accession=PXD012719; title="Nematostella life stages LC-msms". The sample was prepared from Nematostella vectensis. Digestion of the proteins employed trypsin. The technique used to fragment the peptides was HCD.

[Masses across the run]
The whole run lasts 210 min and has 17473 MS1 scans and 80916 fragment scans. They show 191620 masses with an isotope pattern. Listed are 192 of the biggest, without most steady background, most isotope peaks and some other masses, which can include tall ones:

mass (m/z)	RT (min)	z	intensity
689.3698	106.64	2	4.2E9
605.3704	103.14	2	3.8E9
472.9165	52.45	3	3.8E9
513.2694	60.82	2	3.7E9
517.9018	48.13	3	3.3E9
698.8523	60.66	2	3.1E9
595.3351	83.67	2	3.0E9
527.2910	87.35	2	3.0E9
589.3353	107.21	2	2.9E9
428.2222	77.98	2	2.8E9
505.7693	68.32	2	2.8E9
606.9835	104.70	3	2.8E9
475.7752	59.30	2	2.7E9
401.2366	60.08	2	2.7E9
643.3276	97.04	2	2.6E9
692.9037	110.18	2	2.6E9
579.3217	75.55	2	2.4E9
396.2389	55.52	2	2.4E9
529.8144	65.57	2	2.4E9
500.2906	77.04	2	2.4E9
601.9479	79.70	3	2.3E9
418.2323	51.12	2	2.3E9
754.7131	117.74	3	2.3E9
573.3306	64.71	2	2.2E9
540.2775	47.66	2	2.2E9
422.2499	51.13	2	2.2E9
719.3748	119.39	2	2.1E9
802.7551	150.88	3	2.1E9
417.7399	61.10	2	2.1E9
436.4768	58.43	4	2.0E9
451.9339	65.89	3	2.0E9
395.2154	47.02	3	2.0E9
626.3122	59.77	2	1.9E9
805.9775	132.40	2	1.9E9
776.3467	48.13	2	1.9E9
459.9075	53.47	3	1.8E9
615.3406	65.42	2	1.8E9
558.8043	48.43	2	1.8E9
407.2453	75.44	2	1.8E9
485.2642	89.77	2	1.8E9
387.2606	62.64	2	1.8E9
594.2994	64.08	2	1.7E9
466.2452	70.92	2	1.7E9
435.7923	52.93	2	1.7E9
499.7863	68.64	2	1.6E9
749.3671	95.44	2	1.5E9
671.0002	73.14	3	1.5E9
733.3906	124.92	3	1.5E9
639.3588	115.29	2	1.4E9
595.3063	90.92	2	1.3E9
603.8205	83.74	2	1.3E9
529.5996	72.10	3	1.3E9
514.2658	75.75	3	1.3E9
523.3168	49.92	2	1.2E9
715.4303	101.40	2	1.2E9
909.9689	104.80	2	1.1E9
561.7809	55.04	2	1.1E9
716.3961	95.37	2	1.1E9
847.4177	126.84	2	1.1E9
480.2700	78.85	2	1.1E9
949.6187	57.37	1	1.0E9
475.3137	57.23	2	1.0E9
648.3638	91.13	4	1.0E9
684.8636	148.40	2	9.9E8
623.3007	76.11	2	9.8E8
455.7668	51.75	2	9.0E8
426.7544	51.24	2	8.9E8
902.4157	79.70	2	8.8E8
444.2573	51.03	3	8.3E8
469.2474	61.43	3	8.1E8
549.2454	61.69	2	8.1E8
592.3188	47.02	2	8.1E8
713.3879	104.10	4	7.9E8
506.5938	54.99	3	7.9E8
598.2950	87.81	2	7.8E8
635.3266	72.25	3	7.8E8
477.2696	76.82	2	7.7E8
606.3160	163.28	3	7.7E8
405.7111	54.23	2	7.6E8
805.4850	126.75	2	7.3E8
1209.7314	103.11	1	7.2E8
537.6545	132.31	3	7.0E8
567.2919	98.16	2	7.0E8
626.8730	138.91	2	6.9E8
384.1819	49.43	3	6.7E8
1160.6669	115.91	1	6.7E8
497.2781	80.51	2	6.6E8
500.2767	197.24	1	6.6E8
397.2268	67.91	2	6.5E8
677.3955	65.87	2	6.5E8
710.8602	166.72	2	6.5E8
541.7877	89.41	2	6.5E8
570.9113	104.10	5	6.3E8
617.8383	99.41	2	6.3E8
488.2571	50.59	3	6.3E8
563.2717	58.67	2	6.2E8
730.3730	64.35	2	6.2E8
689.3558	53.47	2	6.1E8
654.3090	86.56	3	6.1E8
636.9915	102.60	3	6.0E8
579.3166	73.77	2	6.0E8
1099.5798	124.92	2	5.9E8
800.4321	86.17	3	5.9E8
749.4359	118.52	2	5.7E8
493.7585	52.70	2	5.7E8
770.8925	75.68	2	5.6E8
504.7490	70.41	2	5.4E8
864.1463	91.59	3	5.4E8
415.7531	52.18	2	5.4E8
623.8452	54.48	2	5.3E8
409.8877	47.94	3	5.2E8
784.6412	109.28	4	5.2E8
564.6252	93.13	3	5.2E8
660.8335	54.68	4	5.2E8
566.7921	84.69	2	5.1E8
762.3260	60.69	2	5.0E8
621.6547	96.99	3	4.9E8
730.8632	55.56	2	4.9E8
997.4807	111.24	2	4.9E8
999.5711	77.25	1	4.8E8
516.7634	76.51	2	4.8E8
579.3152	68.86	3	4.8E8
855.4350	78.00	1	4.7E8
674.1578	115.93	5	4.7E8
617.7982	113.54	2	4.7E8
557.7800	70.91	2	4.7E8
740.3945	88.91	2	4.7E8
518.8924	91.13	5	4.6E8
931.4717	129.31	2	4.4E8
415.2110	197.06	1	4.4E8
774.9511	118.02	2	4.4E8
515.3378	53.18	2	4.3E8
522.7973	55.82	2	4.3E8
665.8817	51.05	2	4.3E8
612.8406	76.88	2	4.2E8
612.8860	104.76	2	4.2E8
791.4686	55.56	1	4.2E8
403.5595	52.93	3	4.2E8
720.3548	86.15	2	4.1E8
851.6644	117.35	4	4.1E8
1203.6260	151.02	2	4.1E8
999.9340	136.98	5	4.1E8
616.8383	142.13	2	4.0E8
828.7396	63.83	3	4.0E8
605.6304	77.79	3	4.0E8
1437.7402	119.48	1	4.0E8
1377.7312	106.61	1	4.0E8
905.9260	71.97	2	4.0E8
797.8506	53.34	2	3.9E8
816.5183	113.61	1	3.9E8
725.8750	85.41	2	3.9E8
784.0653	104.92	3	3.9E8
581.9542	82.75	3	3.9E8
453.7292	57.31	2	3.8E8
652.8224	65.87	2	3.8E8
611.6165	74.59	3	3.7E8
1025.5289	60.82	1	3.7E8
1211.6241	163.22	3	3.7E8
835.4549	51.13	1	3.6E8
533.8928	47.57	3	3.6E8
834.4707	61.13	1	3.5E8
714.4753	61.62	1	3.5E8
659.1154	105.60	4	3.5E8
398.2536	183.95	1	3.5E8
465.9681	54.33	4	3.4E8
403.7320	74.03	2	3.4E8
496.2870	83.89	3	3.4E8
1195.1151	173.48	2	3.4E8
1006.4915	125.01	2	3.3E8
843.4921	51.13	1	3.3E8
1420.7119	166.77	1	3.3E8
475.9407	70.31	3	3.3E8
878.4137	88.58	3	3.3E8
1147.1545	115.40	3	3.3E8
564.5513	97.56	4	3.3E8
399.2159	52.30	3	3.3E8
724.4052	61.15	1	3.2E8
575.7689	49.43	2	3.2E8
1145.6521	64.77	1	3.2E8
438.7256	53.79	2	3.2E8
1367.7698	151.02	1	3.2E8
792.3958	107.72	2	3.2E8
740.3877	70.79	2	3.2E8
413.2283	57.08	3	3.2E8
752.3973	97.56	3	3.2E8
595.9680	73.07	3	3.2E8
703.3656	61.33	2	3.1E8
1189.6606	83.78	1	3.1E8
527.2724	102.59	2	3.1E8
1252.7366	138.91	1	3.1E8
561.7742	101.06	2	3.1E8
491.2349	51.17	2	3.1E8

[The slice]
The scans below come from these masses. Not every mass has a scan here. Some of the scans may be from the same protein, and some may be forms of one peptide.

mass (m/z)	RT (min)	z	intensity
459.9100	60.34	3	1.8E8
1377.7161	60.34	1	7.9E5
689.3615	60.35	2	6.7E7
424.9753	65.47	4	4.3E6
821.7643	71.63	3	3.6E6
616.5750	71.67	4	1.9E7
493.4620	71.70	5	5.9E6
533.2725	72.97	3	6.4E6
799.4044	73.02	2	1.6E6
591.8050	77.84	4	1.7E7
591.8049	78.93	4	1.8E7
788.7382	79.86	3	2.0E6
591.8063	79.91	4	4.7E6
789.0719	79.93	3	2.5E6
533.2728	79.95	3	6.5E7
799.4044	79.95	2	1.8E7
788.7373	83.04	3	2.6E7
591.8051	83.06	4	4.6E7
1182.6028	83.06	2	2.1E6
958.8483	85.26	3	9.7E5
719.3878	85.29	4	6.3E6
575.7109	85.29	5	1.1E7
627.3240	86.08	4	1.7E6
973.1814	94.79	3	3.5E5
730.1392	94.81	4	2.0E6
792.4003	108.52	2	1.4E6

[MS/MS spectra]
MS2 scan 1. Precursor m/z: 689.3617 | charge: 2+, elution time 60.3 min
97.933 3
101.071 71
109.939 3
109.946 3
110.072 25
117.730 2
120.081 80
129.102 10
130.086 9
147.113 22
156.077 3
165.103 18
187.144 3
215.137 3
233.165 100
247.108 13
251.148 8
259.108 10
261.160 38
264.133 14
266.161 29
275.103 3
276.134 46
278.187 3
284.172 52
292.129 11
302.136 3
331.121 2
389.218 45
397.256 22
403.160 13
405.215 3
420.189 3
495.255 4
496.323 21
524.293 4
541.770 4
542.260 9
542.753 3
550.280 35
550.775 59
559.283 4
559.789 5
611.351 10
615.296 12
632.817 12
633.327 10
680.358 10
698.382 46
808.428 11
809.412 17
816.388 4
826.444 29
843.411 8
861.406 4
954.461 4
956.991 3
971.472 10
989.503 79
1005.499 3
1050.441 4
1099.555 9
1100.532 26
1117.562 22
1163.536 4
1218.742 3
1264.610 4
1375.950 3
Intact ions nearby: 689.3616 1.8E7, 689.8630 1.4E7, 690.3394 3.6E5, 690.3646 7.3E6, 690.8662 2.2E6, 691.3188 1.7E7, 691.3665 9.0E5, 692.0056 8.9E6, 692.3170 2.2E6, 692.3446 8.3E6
Annotation:
mz,ion
233.165,a(2)
120.081,Imm-F
989.503,y(8)
101.071,Imm-Q
550.775,y(9)-NH3++
284.172,y(2)
276.134,FQ internal
698.382,y(6)
389.218,b(3)
261.160,b(2)
550.280,y(9)-H2O++
266.161,y(2)-H2O
826.444,y(7)
1100.532,y(9)-NH3
110.072,Imm-H
147.113,y(1)
1117.562,y(9)
397.256,y(3)
496.323,y(4)
809.412,y(7)-NH3
264.133,QY-CO internal
632.817,y(10)++
292.129,QY internal
808.428,y(7)-H2O
680.358,p-H2O++
129.102,y(1)-H2O
611.351,y(5)
130.086,y(1)-NH3
1099.555,y(9)-H2O
251.148,IH internal
559.789,y(9)++ M+1
559.283,y(9)++
495.255,y(8)++
420.189,QYQ internal
405.215,y(7)-NH3++
302.136,SDV internal
Proposed sequence: IFQYQSDVIHK, probability 0.99
Protein: Vitellogenin (NEMVEDRAFT_v1g205229, A7S177)

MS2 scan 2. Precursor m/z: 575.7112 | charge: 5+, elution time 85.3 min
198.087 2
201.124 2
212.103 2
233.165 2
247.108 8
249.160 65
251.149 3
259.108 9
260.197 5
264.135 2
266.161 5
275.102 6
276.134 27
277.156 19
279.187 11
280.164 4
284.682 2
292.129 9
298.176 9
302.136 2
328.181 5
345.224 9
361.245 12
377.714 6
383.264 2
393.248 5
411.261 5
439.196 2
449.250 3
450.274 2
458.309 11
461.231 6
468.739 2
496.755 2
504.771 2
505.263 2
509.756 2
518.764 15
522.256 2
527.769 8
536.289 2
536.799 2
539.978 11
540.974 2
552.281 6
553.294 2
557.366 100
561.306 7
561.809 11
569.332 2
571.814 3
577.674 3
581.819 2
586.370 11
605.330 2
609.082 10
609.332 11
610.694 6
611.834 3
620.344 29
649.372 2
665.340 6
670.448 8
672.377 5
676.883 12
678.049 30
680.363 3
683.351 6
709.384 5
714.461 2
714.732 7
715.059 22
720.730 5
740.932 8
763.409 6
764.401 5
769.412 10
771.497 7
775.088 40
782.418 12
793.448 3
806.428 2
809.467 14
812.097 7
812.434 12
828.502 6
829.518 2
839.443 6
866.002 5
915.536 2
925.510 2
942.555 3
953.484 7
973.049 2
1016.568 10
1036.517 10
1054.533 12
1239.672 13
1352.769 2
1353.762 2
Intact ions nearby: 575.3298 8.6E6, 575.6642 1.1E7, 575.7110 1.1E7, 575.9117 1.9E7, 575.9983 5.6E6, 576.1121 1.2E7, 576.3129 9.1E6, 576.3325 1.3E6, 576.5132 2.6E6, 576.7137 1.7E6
Annotation:
mz,ion
249.160,a(2)
775.088,y(20)+++
678.049,y(18)+++
620.344,y(11)++
277.156,b(2)
809.467,y(14)++
1239.672,y(11)
676.883,y(12)++
539.978,y(14)+++
586.370,y(5)
458.309,y(4)
1016.568,y(18)++
345.224,y(3)
740.932,y(13)++
552.281,b(4)
610.694,y(16)+++
828.502,y(7)
866.002,y(15)++
720.730,y(19)+++
577.674,y(15)+++
611.834,y(11)-NH3++
571.814,y(10)++
714.461,y(6)
973.049,y(17)++
450.274,y(8)++
302.136,SDV internal
915.536,y(16)++
1353.762,y(12) M+1
1352.769,y(12)
439.196,FQY internal
569.332,y(5)-NH3
Proposed sequence: YIFQYQSDVIHKIPNEANKQIGLR, probability 0.99
Protein: Vitellogenin (NEMVEDRAFT_v1g205229, A7S177)

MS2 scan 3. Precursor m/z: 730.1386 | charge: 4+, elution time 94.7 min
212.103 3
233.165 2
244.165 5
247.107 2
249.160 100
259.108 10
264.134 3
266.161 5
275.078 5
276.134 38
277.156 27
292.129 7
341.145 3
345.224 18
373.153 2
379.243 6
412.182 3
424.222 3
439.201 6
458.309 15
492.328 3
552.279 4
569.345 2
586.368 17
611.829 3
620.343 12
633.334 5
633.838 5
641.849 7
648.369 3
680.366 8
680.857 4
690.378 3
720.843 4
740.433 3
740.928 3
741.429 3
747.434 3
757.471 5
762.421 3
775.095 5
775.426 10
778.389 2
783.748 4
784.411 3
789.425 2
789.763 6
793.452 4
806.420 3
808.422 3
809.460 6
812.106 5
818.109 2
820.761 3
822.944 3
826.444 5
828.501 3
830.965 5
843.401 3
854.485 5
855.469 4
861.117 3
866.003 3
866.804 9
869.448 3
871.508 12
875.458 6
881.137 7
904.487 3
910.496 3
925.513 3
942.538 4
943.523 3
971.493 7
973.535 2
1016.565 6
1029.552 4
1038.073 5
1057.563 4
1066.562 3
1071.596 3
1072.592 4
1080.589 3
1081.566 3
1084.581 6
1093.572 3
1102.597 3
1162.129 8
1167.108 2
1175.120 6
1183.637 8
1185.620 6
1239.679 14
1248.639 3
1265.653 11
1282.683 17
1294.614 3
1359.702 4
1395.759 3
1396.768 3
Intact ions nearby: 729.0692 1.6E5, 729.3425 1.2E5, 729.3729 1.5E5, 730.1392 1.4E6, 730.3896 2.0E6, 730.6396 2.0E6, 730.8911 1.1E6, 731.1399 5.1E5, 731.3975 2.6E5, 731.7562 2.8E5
Relative to scan 2, the neutral mass is about 43.01 Da heavier. The peaks in common include scan 2's b(2), b(4), y(3), y(4) and y(5). Moved by the same mass, divided by the ion's charge: scan 2's y(6) to 757.471, y(7) to 871.508, y(11) to 1282.683, y(11)++ to 641.849, y(12) to 1395.759.
Annotation:
mz,ion
249.160,a(2)
276.134,FQ internal
277.156,b(2)
345.224,y(3)
586.368,y(5)
1282.683,y(11)
458.309,y(4)
871.508,y(7)
1265.653,y(11)-NH3
1183.637,y(20)++
641.849,y(11)++
292.129,QY internal
881.137,y(22)+++
379.243,y(6)++
439.201,FQY internal
1175.120,y(20)-NH3++
789.763,y(20)+++ M+1
1185.620,y(10)
830.965,y(14)++
854.485,y(7)-NH3
633.838,y(11)-NH3++ M+1
757.471,y(6)
266.161,HK internal
633.334,y(11)-NH3++
1038.073,y(18)++
1029.552,y(18)-NH3++
1072.592,y(9) M+1
942.538,y(8)
552.279,b(4)
1093.572,y(19)-NH3++
264.134,QY-CO internal
843.401,b(6)
341.145,PNE internal
492.328,IHKI internal
820.761,b(20)+++
424.222,b(3)
1071.596,y(9)
740.433,y(6)-NH3
925.513,y(8)-NH3
412.182,PNEA internal
1396.768,y(12) M+1
212.103,PN internal
1395.759,y(12)
789.425,y(20)+++
569.345,y(5)-NH3
Proposed sequence: YIFQYQSDVIHKIPNEANK(+43.01)QIGLR, probability 0.90
Protein: Vitellogenin (NEMVEDRAFT_v1g205229, A7S177)

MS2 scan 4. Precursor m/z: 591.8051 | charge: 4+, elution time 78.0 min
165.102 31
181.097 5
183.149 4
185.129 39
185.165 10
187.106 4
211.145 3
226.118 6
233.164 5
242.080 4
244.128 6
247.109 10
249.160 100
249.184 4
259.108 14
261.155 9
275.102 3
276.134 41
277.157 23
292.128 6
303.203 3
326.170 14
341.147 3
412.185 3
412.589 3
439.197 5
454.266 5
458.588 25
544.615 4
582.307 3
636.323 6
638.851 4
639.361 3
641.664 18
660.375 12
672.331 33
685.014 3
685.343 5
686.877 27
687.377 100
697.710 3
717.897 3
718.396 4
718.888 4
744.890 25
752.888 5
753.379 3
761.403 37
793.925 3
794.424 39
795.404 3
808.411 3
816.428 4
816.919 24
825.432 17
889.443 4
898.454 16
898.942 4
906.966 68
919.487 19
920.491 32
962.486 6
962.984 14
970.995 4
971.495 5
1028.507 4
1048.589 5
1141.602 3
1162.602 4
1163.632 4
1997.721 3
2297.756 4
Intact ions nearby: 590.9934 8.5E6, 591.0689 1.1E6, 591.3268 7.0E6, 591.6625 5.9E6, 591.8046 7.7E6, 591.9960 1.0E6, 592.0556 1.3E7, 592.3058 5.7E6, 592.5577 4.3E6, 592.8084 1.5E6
Annotation:
mz,ion
249.160,a(2)
906.966,y(15)++
761.403,y(13)++
672.331,y(6)
816.919,y(14)-NH3++
277.157,b(2)
825.432,y(14)++
898.454,y(15)-NH3++
660.375,y(11)++
261.155,y(2)
244.128,y(2)-NH3
962.486,y(16)-NH3++
752.888,y(13)-NH3++
971.495,y(16)++ M+1
439.197,FQY internal
816.428,y(14)-H2O++
970.995,y(16)++
412.185,PNEA internal
341.147,PNE internal
Proposed sequence: YIFQYQSDVIH(+57.02)KIPNEANK, probability 0.40 / YIFQYQSDVIHK(+57.02)IPNEANK, probability 0.30
The site of the modification is ambiguous.
Protein: Vitellogenin (NEMVEDRAFT_v1g205229, A7S177), if the peptide is right

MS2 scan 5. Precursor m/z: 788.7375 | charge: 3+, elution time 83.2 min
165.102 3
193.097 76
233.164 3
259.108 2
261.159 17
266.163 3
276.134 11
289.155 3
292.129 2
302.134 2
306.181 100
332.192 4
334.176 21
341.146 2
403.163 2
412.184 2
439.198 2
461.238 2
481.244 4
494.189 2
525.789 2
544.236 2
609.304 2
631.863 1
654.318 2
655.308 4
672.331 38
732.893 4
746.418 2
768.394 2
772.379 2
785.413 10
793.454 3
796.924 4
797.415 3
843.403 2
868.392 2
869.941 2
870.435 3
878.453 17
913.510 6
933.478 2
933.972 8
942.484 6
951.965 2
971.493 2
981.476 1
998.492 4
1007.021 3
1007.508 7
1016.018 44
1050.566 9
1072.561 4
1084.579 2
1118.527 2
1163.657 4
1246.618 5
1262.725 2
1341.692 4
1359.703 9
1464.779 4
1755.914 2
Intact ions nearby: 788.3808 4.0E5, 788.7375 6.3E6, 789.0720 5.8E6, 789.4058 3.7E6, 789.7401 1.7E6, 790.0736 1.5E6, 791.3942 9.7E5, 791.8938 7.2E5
Annotation:
mz,ion
306.181,a(2)
193.097,a(1)
1016.018,y(17)++
672.331,y(6)
334.176,b(2)
878.453,y(15)++
261.159,y(2)
276.134,FQ internal
785.413,y(7)
1050.566,y(9)
933.972,y(16)-NH3++
1007.508,y(17)-NH3++
913.510,y(8)
942.484,y(16)++
1464.779,y(13)
332.192,y(3)
1163.657,y(10)
1072.561,y(18)++
796.924,y(14)++
655.308,y(6)-NH3
732.893,y(13)++
481.244,b(3)
1007.021,y(17)-H2O++
266.163,HK internal
525.789,y(9)++
494.189,YQSD internal
439.198,FQY internal
654.318,y(6)-H2O
292.129,QY internal
341.146,PNE internal
412.184,PNEA internal
461.238,y(4)
933.478,y(16)-H2O++
869.941,y(15)-NH3++
768.394,y(7)-NH3
302.134,SDV internal
1262.725,y(11)
1755.914,y(15)
609.304,b(4)
631.863,y(11)++
Proposed sequence: (+57.02)-YIFQYQSDVIHKIPNEANK, probability 0.85
Protein: Vitellogenin (NEMVEDRAFT_v1g205229, A7S177)

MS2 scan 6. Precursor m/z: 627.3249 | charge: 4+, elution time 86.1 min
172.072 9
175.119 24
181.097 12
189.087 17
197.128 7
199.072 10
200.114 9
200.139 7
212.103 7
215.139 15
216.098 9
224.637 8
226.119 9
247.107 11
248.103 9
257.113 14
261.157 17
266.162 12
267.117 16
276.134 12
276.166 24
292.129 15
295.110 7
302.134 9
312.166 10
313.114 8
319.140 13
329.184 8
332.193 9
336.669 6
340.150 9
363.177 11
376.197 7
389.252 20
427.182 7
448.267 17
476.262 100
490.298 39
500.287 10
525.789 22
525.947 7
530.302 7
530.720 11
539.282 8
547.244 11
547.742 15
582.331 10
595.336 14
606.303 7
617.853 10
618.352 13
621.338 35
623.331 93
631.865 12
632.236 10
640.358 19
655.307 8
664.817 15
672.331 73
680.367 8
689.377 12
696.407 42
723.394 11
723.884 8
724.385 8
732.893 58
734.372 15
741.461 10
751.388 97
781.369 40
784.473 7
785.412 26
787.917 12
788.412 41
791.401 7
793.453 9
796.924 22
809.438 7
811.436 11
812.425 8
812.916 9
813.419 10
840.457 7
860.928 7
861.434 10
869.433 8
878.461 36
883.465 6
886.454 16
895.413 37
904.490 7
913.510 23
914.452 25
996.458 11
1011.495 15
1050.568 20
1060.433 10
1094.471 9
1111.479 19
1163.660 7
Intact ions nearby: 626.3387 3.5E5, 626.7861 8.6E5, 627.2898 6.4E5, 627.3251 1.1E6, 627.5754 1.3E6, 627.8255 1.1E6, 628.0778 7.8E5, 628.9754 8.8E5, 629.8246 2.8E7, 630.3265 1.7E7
Against scan 5, the neutral mass is about 142.08 Da heavier. Shared peaks include that scan's y(8), y(9), y(9)++, y(10), y(11)++, y(13)++, y(14)++ and y(15)++. Shifted by that mass: that scan's b(2) to 476.262 (b(3) here), b(3) to 623.331 (b(4) here), b(4) to 751.388 (b(5) here).
Annotation:
mz,ion
476.262,b(3)
751.388,b(5)
623.331,b(4)
672.331,y(6)
732.893,y(13)++
788.412,y(14)-NH3++
878.461,y(15)++
785.412,y(7)
914.452,b(6)
913.510,y(8)
525.789,y(9)++
796.924,y(14)++
1050.568,y(9)
261.157,y(2)
448.267,a(3)
886.454,a(6)
292.129,QY internal
595.336,a(4)
276.134,FQ internal
689.377,y(12)++
787.917,y(14)-H2O++
631.865,y(11)++
266.162,HK internal
363.177,b(2)
723.394,a(5)
312.166,b(4)++
582.331,y(10)++
861.434,b(13)++
216.098,QS internal
302.134,SDV internal
200.114,b(1)
332.193,y(3)
724.385,y(13)-NH3++
680.367,y(12)-H2O++
655.307,y(6)-NH3
723.884,y(13)-H2O++
606.303,b(4)-NH3
212.103,PN internal
1163.660,y(10)
376.197,b(5)++
336.669,y(6)++
Proposed sequence: (+43.01)-RYIFQYQSDVIHKIPNEANK, probability 0.85
Protein: Vitellogenin (NEMVEDRAFT_v1g205229, A7S177)

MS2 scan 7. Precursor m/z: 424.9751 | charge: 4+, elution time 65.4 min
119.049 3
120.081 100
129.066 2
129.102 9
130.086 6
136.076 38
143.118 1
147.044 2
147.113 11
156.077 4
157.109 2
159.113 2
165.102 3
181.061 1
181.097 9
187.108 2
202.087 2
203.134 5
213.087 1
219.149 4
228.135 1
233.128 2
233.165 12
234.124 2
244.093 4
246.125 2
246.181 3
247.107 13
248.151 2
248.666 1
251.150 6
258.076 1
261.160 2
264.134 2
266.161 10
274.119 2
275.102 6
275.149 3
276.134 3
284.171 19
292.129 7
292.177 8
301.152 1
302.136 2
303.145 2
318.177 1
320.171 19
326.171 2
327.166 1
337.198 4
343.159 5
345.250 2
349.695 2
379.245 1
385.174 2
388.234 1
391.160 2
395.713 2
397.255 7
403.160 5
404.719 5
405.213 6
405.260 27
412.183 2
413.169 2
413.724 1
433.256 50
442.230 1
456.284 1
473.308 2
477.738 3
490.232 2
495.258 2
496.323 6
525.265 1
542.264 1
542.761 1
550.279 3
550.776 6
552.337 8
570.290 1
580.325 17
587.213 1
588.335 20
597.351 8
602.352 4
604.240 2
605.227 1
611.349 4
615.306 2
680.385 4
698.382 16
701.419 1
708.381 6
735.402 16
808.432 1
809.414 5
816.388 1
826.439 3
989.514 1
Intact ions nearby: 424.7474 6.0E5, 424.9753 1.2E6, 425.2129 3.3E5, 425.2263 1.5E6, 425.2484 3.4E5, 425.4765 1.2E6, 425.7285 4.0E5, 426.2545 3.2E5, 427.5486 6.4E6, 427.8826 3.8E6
Compared with scan 1, this peptide measures about 319.16 Da heavier. Recurring here: that scan's y(1), y(2), y(3), y(4), y(5), y(6), y(7) and y(8)++. Moved by the same mass: scan 1's b(2) to 580.325 (b(4) here), b(3) to 708.381 (b(5) here).
Annotation:
mz,ion
120.081,Imm-F
433.256,b(3)
136.076,Imm-Y
405.260,a(3)
320.171,b(2)
284.171,y(2)
580.325,b(4)
698.382,y(6)
233.165,IF-CO internal
147.113,y(1)
266.161,y(2)-H2O
129.102,y(1)-H2O
292.177,a(2)
397.255,y(3)
292.129,QY internal
550.776,y(9)-NH3++
251.150,IH internal
130.086,y(1)-NH3
708.381,b(5)
496.323,y(4)
405.213,y(7)-NH3++
404.719,y(7)-H2O++
809.414,y(7)-NH3
611.349,y(5)
680.385,a(5)
276.134,FQ internal
826.439,y(7)
550.279,y(9)-H2O++
261.160,IF internal
264.134,QY-CO internal
303.145,b(2)-NH3
302.136,SDV internal
349.695,y(6)++
495.258,y(8)++
808.432,y(7)-H2O
413.724,y(7)++
379.245,y(3)-H2O
248.666,y(4)++
Proposed sequence: RYIFQYQSDVIHK, probability 0.99
Protein: Vitellogenin (NEMVEDRAFT_v1g205229, A7S177)

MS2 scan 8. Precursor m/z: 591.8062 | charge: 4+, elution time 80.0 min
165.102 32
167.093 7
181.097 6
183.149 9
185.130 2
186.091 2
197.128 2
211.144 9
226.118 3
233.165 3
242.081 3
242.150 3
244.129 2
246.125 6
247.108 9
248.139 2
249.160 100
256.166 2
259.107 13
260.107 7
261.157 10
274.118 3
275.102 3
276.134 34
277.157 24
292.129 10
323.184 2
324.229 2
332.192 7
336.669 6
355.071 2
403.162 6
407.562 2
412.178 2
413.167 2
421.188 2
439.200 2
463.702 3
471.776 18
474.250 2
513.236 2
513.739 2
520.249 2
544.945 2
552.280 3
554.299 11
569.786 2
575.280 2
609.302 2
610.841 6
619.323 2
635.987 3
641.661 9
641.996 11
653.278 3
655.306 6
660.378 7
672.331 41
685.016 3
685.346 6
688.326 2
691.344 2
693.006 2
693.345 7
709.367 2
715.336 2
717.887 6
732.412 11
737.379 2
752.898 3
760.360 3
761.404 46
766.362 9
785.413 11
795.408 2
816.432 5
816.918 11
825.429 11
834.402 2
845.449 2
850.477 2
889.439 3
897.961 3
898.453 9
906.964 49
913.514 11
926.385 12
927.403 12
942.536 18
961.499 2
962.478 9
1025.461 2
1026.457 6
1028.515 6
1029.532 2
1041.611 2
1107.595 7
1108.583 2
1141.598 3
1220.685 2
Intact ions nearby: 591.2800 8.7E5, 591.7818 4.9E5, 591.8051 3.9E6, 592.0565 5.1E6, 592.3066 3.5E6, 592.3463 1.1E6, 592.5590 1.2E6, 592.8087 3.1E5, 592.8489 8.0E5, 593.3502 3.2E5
Same neutral mass as scan 5, in a different charge state, but 3 min earlier. A modification may sit on another residue here, which would move the fragments between the two sites. Recurring here: scan 5's y(2), y(3), y(6), y(7) and y(8).
Annotation:
mz,ion
249.160,a(2)
906.964,y(15)++
761.404,y(13)++
672.331,y(6)
276.134,FQ internal
277.157,b(2)
816.918,y(14)-NH3++
913.514,y(8)
825.429,y(14)++
785.413,y(7)
554.299,y(9)++
261.157,y(2)
292.129,QY internal
183.149,IP-CO internal
898.453,y(15)-NH3++
962.478,y(16)-NH3++
211.144,IP internal
332.192,y(3)
660.378,y(11)++
1107.595,y(9)
610.841,y(10)++
717.887,y(12)++
655.306,y(6)-NH3
336.669,y(6)++
816.432,y(14)-H2O++
552.280,b(4)
752.898,y(13)-NH3++
897.961,y(15)-H2O++
244.129,y(2)-NH3
439.200,FQY internal
575.280,y(5)
709.367,y(12)-NH3++
407.562,y(10)+++
715.336,b(5)
1220.685,y(10)
248.139,FQ-CO internal
323.184,H(+57.02)K internal
Proposed sequence: YIFQYQSDVIH(+57.02)KIPNEANK, probability 0.85
Protein: Vitellogenin (NEMVEDRAFT_v1g205229, A7S177)

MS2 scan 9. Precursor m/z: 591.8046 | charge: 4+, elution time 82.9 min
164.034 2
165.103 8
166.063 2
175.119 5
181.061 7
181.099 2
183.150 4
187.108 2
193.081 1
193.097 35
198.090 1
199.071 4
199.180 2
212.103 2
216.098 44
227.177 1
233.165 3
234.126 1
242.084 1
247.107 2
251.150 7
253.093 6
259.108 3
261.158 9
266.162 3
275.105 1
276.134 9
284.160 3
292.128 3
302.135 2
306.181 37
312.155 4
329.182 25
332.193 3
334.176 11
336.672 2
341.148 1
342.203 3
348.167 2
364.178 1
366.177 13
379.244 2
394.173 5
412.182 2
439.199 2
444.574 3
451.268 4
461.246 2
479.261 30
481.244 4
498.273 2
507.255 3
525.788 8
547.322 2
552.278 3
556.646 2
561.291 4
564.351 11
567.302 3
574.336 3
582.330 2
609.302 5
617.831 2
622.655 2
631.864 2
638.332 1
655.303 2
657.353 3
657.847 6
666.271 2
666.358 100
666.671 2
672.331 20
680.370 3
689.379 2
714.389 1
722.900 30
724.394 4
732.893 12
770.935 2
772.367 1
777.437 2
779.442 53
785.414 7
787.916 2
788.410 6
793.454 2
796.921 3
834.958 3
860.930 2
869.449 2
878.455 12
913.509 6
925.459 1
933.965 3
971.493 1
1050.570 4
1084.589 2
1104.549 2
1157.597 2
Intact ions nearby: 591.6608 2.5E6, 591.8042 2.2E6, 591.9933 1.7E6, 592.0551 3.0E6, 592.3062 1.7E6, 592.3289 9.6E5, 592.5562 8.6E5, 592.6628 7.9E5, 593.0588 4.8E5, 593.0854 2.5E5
Same neutral mass as scan 5, in a different charge state and at about the same time. Shared peaks include that scan's y(7), y(8), y(9), y(9)++, y(11)++, y(13)++, y(14)++ and y(15)++.
Annotation:
mz,ion
306.181,a(2)
193.097,a(1)
672.331,y(6)
878.455,y(15)++
732.893,y(13)++
334.176,b(2)
261.158,y(2)
525.788,y(9)++
785.414,y(7)
913.509,y(8)
788.410,y(14)-NH3++
609.302,b(4)
481.244,b(3)
1050.570,y(9)
332.193,y(3)
680.370,y(12)-H2O++
796.921,y(14)++
933.965,y(16)-NH3++
552.278,IFQY internal
631.864,y(11)++
302.135,SDV internal
655.303,y(6)-NH3
582.330,y(10)++
379.244,IHK internal
412.182,PNEA internal
689.379,y(12)++
869.449,y(15)-H2O++
439.199,FQY internal
787.916,y(14)-H2O++
336.672,y(6)++
341.148,PNE internal
772.367,b(5)
Proposed sequence: (+57.02)-YIFQYQSDVIHKIPNEANK, probability 0.70
Protein: Vitellogenin (NEMVEDRAFT_v1g205229, A7S177), if the peptide is right

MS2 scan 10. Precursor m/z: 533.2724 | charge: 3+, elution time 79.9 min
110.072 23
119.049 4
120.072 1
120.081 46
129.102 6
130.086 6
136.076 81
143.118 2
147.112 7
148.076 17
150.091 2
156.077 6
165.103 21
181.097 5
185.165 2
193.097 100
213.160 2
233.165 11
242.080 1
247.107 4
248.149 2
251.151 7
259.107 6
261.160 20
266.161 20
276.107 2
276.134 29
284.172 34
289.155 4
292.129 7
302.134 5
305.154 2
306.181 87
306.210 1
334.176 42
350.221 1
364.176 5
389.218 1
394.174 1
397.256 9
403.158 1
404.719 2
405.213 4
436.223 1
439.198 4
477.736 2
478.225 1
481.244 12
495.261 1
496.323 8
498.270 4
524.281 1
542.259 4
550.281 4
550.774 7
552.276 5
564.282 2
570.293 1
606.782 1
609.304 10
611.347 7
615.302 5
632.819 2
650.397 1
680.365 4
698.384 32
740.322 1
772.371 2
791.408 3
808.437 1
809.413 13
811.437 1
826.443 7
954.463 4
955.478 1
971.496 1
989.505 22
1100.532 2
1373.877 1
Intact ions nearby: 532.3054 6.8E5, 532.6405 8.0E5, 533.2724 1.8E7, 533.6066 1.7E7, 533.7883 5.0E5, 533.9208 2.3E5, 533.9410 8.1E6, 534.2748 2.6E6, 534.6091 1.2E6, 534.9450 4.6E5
Against scan 7, the neutral mass is about 99.08 Da lighter. The peaks in common include that scan's y(1), y(2), y(3), y(4), y(5), y(6), y(7) and y(8)++. Shifted by that mass: scan 7's b(3) to 334.176 (b(2) here), b(4) to 481.244 (b(3) here), b(5) to 609.304 (b(4) here).
Annotation:
mz,ion
193.097,a(1)
306.181,y(5)++
136.076,Imm-Y
120.081,Imm-F
334.176,b(2)
284.172,y(2)
698.384,y(6)
276.134,FQ internal
110.072,Imm-H
989.505,y(8)
261.160,IF internal
266.161,y(2)-H2O
809.413,y(7)-NH3
481.244,b(3)
233.165,IF-CO internal
609.304,b(4)
397.256,y(3)
496.323,y(4)
826.443,y(7)
550.774,y(9)-NH3++
147.112,y(1)
292.129,QY internal
251.151,IH internal
611.347,y(5)
129.102,y(1)-H2O
130.086,y(1)-NH3
302.134,SDV internal
550.281,y(9)-H2O++
680.365,y(6)-H2O
439.198,FQY internal
405.213,y(7)-NH3++
213.160,VI internal
404.719,y(7)-H2O++
772.371,b(5)
632.819,y(10)++
185.165,VI-CO internal
1100.532,y(9)-NH3
389.218,IFQ internal
495.261,y(8)++
808.437,y(7)-H2O
971.496,y(8)-H2O
350.221,VIH internal
Proposed sequence: (+57.02)-YIFQYQSDVIHK, probability 0.75
Protein: Vitellogenin (NEMVEDRAFT_v1g205229, A7S177), if the peptide is right

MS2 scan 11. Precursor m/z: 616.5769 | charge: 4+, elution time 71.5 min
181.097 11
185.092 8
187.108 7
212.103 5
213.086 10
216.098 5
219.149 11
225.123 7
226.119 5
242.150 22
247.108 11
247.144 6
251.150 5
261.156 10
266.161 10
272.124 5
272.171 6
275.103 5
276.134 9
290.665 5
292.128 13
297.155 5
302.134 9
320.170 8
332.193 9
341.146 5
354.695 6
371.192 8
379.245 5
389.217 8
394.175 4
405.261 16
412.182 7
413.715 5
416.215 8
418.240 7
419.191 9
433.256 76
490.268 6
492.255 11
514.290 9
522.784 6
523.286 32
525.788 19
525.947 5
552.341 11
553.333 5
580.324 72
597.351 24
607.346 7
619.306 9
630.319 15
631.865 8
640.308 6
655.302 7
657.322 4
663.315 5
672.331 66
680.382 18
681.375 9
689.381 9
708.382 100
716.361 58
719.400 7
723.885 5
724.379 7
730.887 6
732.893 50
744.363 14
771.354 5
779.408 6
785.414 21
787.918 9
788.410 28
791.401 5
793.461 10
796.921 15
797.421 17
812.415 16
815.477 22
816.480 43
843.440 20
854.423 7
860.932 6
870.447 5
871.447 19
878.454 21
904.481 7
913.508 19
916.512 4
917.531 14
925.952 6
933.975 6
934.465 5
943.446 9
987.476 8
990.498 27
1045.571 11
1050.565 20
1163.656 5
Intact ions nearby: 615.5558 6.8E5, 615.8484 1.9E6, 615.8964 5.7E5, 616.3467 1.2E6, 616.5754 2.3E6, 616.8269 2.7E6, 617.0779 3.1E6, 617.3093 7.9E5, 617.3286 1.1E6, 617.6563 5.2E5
Relative to scan 6, this peptide measures about 42.99 Da lighter. The peaks in common include scan 6's y(9), y(9)++, y(10), y(11)++, y(12)++, y(13)++, y(14)++ and y(15)++. Shifted by that mass, divided by the ion's charge: that scan's b(4)++ to 290.665, b(5) to 708.382, b(5)++ to 354.695, b(6) to 871.447.
Annotation:
mz,ion
708.382,b(5)
433.256,b(3)
580.324,b(4)
672.331,y(6)
732.893,y(13)++
788.410,y(14)-NH3++
878.454,y(15)++
785.414,y(7)
1050.565,y(9)
525.788,y(9)++
871.447,b(6)
913.508,y(8)
680.382,a(5)
797.421,y(14)++ M+1
405.261,a(3)
796.921,y(14)++
292.128,QY internal
261.156,y(2)
266.161,HK internal
302.134,SDV internal
332.193,y(3)
787.918,y(14)-H2O++
276.134,FQ internal
689.381,y(12)++
320.170,b(2)
631.865,y(11)++
389.217,IFQ internal
854.423,b(6)-NH3
655.302,y(6)-NH3
412.182,PNEA internal
724.379,y(13)-NH3++
354.695,b(5)++
933.975,y(16)-NH3++
379.245,IHK internal
216.098,QS internal
251.150,IH internal
341.146,PNE internal
723.885,y(13)-H2O++
290.665,b(4)++
212.103,PN internal
1163.656,y(10)
Proposed sequence: RYIFQYQSDVIHKIPNEANK, probability 0.99
Protein: Vitellogenin (NEMVEDRAFT_v1g205229, A7S177)

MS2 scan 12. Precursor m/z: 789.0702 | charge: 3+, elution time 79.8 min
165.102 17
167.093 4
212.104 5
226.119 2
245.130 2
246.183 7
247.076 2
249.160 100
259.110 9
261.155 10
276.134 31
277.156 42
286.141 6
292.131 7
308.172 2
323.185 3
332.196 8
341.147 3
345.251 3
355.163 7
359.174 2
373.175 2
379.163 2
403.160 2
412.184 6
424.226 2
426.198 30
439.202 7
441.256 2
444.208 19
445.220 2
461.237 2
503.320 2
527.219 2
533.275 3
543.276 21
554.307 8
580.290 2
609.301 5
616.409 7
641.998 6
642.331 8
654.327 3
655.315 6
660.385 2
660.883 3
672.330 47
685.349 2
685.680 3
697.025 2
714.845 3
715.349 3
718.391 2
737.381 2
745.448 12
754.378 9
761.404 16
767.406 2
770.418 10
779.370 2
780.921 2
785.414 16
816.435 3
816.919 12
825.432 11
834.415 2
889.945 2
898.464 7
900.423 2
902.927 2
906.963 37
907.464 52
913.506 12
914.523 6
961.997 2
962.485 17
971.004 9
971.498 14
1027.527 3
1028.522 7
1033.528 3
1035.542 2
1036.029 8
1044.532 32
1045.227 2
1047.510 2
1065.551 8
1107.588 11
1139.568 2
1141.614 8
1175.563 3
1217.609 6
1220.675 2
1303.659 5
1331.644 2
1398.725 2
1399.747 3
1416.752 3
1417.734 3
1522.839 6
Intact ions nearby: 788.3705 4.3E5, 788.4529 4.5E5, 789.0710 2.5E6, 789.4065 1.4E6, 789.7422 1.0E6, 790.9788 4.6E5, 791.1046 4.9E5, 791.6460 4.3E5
Annotation:
mz,ion
249.160,a(2)
907.464,y(15)++
672.330,y(6)
277.156,b(2)
276.134,FQ internal
444.208,y(4)-NH3
962.485,y(16)-H2O++
785.414,y(7)
971.498,y(8)
816.919,y(14)-H2O++
261.155,y(2)
1036.029,y(17)-H2O++
332.196,y(3)
439.202,FQY internal
292.131,QY internal
898.464,y(15)-H2O++
655.315,y(6)-NH3
412.184,PNEA internal
212.104,PN internal
341.147,PNE internal
654.327,y(6)-H2O
715.349,b(5)
1417.734,y(12)-H2O
424.226,b(3)
379.163,YQS internal
461.237,y(4)
718.391,y(12)++
767.406,y(7)-H2O
Proposed sequence: YIFQYQSDVIHK(+58.01)IPNEANK, probability 0.30
Protein: Vitellogenin (NEMVEDRAFT_v1g205229, A7S177), if the peptide is right

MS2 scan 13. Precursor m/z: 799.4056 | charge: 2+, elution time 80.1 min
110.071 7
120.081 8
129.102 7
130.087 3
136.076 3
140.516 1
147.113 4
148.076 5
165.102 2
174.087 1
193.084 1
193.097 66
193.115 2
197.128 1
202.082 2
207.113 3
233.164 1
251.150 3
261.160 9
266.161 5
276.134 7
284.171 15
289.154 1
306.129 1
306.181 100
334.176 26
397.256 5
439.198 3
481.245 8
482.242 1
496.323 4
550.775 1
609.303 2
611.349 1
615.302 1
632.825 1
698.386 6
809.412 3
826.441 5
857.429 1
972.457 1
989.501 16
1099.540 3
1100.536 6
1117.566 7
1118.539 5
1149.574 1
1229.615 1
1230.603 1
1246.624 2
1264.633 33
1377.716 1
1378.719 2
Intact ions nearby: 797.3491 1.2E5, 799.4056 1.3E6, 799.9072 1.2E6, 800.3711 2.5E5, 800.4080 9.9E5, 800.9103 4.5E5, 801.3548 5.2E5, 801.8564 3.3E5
Relative to scan 7, this peptide measures about 99.07 Da lighter. Recurring here: that scan's y(1), y(2), y(3), y(4), y(5), y(6) and y(7). Shifted by that mass: scan 7's b(3) to 334.176 (b(2) here), b(4) to 481.245 (b(3) here), b(5) to 609.303 (b(4) here).
Annotation:
mz,ion
306.181,a(2)
193.097,a(1)
1264.633,y(10)
334.176,b(2)
989.501,y(8)
284.171,y(2)
261.160,IF internal
120.081,Imm-F
481.245,b(3)
276.134,FQ internal
1117.566,y(9)
129.102,y(1)-H2O
110.071,Imm-H
1100.536,y(9)-NH3
698.386,y(6)
397.256,y(3)
266.161,y(2)-H2O
826.441,y(7)
147.113,y(1)
496.323,y(4)
251.150,IH internal
809.412,y(7)-NH3
439.198,FQY internal
136.076,Imm-Y
130.087,y(1)-NH3
1246.624,y(10)-H2O
609.303,b(4)
1378.719,y(11) M+1
1377.716,y(11)
611.349,y(5)
632.825,y(10)++
233.164,IF-CO internal
550.775,y(9)-NH3++
Proposed sequence: (+57.02)-YIFQYQSDVIHK, probability 0.85
Protein: Vitellogenin (NEMVEDRAFT_v1g205229, A7S177)

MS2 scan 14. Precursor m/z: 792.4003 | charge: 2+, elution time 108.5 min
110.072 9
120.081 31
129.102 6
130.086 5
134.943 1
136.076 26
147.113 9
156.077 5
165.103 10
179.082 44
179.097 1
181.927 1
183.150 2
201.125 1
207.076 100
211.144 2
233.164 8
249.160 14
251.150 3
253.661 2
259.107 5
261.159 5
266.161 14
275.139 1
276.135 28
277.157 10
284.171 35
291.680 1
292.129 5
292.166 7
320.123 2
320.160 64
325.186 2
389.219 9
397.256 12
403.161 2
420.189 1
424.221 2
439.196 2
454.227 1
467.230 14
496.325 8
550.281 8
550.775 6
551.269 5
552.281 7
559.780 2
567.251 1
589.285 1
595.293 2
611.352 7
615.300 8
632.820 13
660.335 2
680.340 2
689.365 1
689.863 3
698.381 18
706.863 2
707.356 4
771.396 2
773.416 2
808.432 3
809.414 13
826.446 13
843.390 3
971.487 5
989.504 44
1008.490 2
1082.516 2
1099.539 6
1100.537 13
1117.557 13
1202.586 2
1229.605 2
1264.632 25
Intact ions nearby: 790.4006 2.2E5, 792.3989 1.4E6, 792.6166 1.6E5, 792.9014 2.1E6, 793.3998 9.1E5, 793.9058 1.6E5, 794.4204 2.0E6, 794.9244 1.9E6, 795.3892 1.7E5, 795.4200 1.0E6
Compared with scan 13, this peptide measures about 14.01 Da lighter. Shared peaks include scan 13's y(4), y(5), y(6), y(7), y(8), y(9), y(10) and y(10)++. Shifted by that mass: scan 13's b(2) to 320.160, b(3) to 467.230, b(4) to 595.293.
Annotation:
mz,ion
207.076,b(1)
320.160,b(2)
989.504,y(8)
179.082,a(1)
284.171,y(2)
120.081,Imm-F
276.135,FQ internal
136.076,Imm-Y
1264.632,y(10)
698.381,y(6)
467.230,b(3)
266.161,y(2)-H2O
1117.557,y(9)
809.414,y(7)-NH3
826.446,y(7)
632.820,y(10)++
1100.537,y(9)-NH3
397.256,y(3)
110.072,Imm-H
147.113,y(1)
389.219,IFQ internal
496.325,y(4)
233.164,IF-CO internal
550.281,y(9)-H2O++
292.166,a(2)
552.281,IFQY internal
611.352,y(5)
129.102,y(1)-H2O
550.775,y(9)-NH3++
292.129,QY internal
971.487,y(8)-H2O
261.159,IF internal
130.086,y(1)-NH3
808.432,y(7)-H2O
251.150,IH internal
595.293,b(4)
439.196,FQY internal
420.189,QYQ internal
689.365,y(11)++
Proposed sequence: (+43.01)-YIFQYQSDVIHK, probability 0.90
Protein: Vitellogenin (NEMVEDRAFT_v1g205229, A7S177)

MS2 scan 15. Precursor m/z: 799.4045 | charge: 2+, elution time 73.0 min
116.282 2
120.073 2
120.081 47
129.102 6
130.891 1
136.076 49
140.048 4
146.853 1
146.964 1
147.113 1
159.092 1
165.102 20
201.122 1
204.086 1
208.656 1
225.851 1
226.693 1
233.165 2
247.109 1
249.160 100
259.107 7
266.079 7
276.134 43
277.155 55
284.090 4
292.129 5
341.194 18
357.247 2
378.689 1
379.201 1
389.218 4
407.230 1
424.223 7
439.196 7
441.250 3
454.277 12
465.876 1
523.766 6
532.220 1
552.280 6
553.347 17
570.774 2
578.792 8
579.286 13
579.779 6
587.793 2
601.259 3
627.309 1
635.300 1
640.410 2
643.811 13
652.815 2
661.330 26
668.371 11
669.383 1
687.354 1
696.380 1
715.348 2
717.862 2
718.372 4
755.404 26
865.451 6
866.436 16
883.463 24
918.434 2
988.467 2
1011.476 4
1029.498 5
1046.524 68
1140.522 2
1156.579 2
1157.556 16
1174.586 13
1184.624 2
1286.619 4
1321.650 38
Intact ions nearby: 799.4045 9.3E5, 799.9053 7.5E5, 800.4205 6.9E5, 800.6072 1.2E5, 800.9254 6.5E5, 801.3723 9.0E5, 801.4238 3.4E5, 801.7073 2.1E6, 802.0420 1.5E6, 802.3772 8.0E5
Against scan 8, the neutral mass is about 766.40 Da lighter. The peaks in common include that scan's b(2), b(4) and b(5). Shifted by that mass, divided by the ion's charge: that scan's y(8) to 147.113 (y(1) here), y(9) to 341.194 (y(2) here), y(10) to 454.277 (y(3) here), y(15)++ to 523.766 (y(8)++ here).
Annotation:
mz,ion
249.160,a(2)
1046.524,y(8)
277.155,b(2)
136.076,Imm-Y
120.081,Imm-F
276.134,FQ internal
1321.650,y(10)
661.330,y(10)++
755.404,y(6)
883.463,y(7)
341.194,y(2)
553.347,y(4)
866.436,y(7)-NH3
1157.556,y(9)-NH3
1174.586,y(9)
579.286,y(9)-NH3++
454.277,y(3)
668.371,y(5)
578.792,y(9)-H2O++
439.196,FQY internal
424.223,b(3)
129.102,y(1)-H2O
865.451,y(7)-H2O
523.766,y(8)++
552.280,b(4)
1029.498,y(8)-NH3
292.129,QY internal
389.218,IFQ internal
652.815,y(10)-NH3++
1156.579,y(9)-H2O
587.793,y(9)++
715.348,b(5)
147.113,y(1)
Proposed sequence: YIFQYQSDVIH(+57.02)K, probability 0.90
Protein: Vitellogenin (NEMVEDRAFT_v1g205229, A7S177)

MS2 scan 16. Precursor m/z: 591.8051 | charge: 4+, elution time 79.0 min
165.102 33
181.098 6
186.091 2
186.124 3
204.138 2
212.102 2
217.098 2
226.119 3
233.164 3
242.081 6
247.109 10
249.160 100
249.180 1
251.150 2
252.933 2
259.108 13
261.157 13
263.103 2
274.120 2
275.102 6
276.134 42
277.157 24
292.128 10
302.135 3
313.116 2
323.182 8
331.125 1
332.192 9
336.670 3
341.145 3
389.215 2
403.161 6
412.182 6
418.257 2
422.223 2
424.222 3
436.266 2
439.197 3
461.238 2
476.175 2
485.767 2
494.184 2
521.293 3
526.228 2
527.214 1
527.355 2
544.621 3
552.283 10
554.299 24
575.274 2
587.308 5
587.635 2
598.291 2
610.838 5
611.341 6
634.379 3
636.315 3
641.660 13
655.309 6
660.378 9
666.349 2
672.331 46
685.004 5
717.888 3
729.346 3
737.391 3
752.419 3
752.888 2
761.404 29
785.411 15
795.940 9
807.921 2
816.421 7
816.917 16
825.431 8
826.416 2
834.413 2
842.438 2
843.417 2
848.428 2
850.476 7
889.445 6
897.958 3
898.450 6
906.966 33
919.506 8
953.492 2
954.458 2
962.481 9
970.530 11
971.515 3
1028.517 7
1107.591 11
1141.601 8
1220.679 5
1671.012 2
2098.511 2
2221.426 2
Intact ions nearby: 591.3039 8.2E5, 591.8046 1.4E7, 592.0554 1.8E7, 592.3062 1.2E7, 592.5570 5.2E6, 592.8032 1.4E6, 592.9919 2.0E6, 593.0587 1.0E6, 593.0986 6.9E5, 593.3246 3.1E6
Same neutral mass as scan 5, at another charge, but 4 min earlier. A modification may sit on another residue here, which would move the fragments between the two sites. Shared peaks include that scan's y(2), y(3), y(4), y(6) and y(7).
Annotation:
mz,ion
249.160,a(2)
672.331,y(6)
276.134,FQ internal
906.966,y(15)++
761.404,y(13)++
554.299,y(9)++
277.157,b(2)
816.917,y(14)-NH3++
785.411,y(7)
261.157,y(2)
970.530,y(8)
1107.591,y(9)
552.283,b(4)
292.128,QY internal
962.481,y(16)-NH3++
332.192,y(3)
660.378,y(11)++
825.431,y(14)++
323.182,HK(+57.02) internal
816.421,y(14)-H2O++
898.450,y(15)-NH3++
412.182,PNEA internal
655.309,y(6)-NH3
611.341,y(10)++ M+1
610.838,y(10)++
1220.679,y(10)
587.308,p-H2O++++
717.888,y(12)++
341.145,PNE internal
424.222,b(3)
439.197,FQY internal
302.135,SDV internal
336.670,y(6)++
897.958,y(15)-H2O++
436.266,IHK(+57.02) internal
843.417,b(6)
461.238,y(4)
752.888,y(13)-NH3++
526.228,PNEAN internal
251.150,IH internal
494.184,YQSD internal
953.492,y(8)-NH3
575.274,y(5)
212.102,PN internal
485.767,y(8)++
313.116,QSD-H2O internal
331.125,QSD internal
Proposed sequence: YIFQYQSDVIHK(+57.02)IPNEANK, probability 0.75
Protein: Vitellogenin (NEMVEDRAFT_v1g205229, A7S177), if the peptide is right

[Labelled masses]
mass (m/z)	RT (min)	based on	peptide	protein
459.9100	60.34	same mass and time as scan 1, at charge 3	IFQYQSDVIHK	Vitellogenin (A7S177)
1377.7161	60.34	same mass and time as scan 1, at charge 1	IFQYQSDVIHK	Vitellogenin (A7S177)
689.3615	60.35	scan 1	IFQYQSDVIHK	Vitellogenin (A7S177)
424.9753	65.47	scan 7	RYIFQYQSDVIHK	Vitellogenin (A7S177)
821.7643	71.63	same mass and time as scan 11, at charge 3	RYIFQYQSDVIHKIPNEANK	Vitellogenin (A7S177)
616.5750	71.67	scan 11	RYIFQYQSDVIHKIPNEANK	Vitellogenin (A7S177)
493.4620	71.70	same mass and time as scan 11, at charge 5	RYIFQYQSDVIHKIPNEANK	Vitellogenin (A7S177)
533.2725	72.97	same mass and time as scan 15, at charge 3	YIFQYQSDVIH(+57.02)K	Vitellogenin (A7S177)
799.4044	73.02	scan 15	YIFQYQSDVIH(+57.02)K	Vitellogenin (A7S177)
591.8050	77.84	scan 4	YIFQYQSDVIH(+57.02)KIPNEANK (only a guess)	Vitellogenin (A7S177), if the peptide is right
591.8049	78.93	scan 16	YIFQYQSDVIHK(+57.02)IPNEANK (uncertain)	Vitellogenin (A7S177), if the peptide is right
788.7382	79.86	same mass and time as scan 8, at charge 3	YIFQYQSDVIH(+57.02)KIPNEANK	Vitellogenin (A7S177)
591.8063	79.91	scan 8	YIFQYQSDVIH(+57.02)KIPNEANK	Vitellogenin (A7S177)
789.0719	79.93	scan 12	YIFQYQSDVIHK(+58.01)IPNEANK (only a guess)	Vitellogenin (A7S177), if the peptide is right
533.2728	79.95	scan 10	(+57.02)-YIFQYQSDVIHK (uncertain)	Vitellogenin (A7S177), if the peptide is right
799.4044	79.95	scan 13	(+57.02)-YIFQYQSDVIHK	Vitellogenin (A7S177)
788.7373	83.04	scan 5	(+57.02)-YIFQYQSDVIHKIPNEANK	Vitellogenin (A7S177)
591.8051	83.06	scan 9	(+57.02)-YIFQYQSDVIHKIPNEANK (uncertain)	Vitellogenin (A7S177), if the peptide is right
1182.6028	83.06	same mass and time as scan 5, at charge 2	(+57.02)-YIFQYQSDVIHKIPNEANK	Vitellogenin (A7S177)
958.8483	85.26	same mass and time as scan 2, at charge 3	YIFQYQSDVIHKIPNEANKQIGLR	Vitellogenin (A7S177)
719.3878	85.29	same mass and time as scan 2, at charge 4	YIFQYQSDVIHKIPNEANKQIGLR	Vitellogenin (A7S177)
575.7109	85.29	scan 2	YIFQYQSDVIHKIPNEANKQIGLR	Vitellogenin (A7S177)
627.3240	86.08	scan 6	(+43.01)-RYIFQYQSDVIHKIPNEANK	Vitellogenin (A7S177)
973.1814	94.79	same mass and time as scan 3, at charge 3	YIFQYQSDVIHKIPNEANK(+43.01)QIGLR	Vitellogenin (A7S177)
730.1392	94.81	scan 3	YIFQYQSDVIHKIPNEANK(+43.01)QIGLR	Vitellogenin (A7S177)
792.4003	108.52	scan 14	(+43.01)-YIFQYQSDVIHK	Vitellogenin (A7S177)

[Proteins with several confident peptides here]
- Scans 1, 2, 3, 5, 6, 7, 8, 11, 13, 14 and 15: 6 peptides of Vitellogenin (NEMVEDRAFT_v1g205229, A7S177). These scans cover residues 21-45 of its 1488 residues. Scans 4, 9, 10, 12 and 16 may belong here too.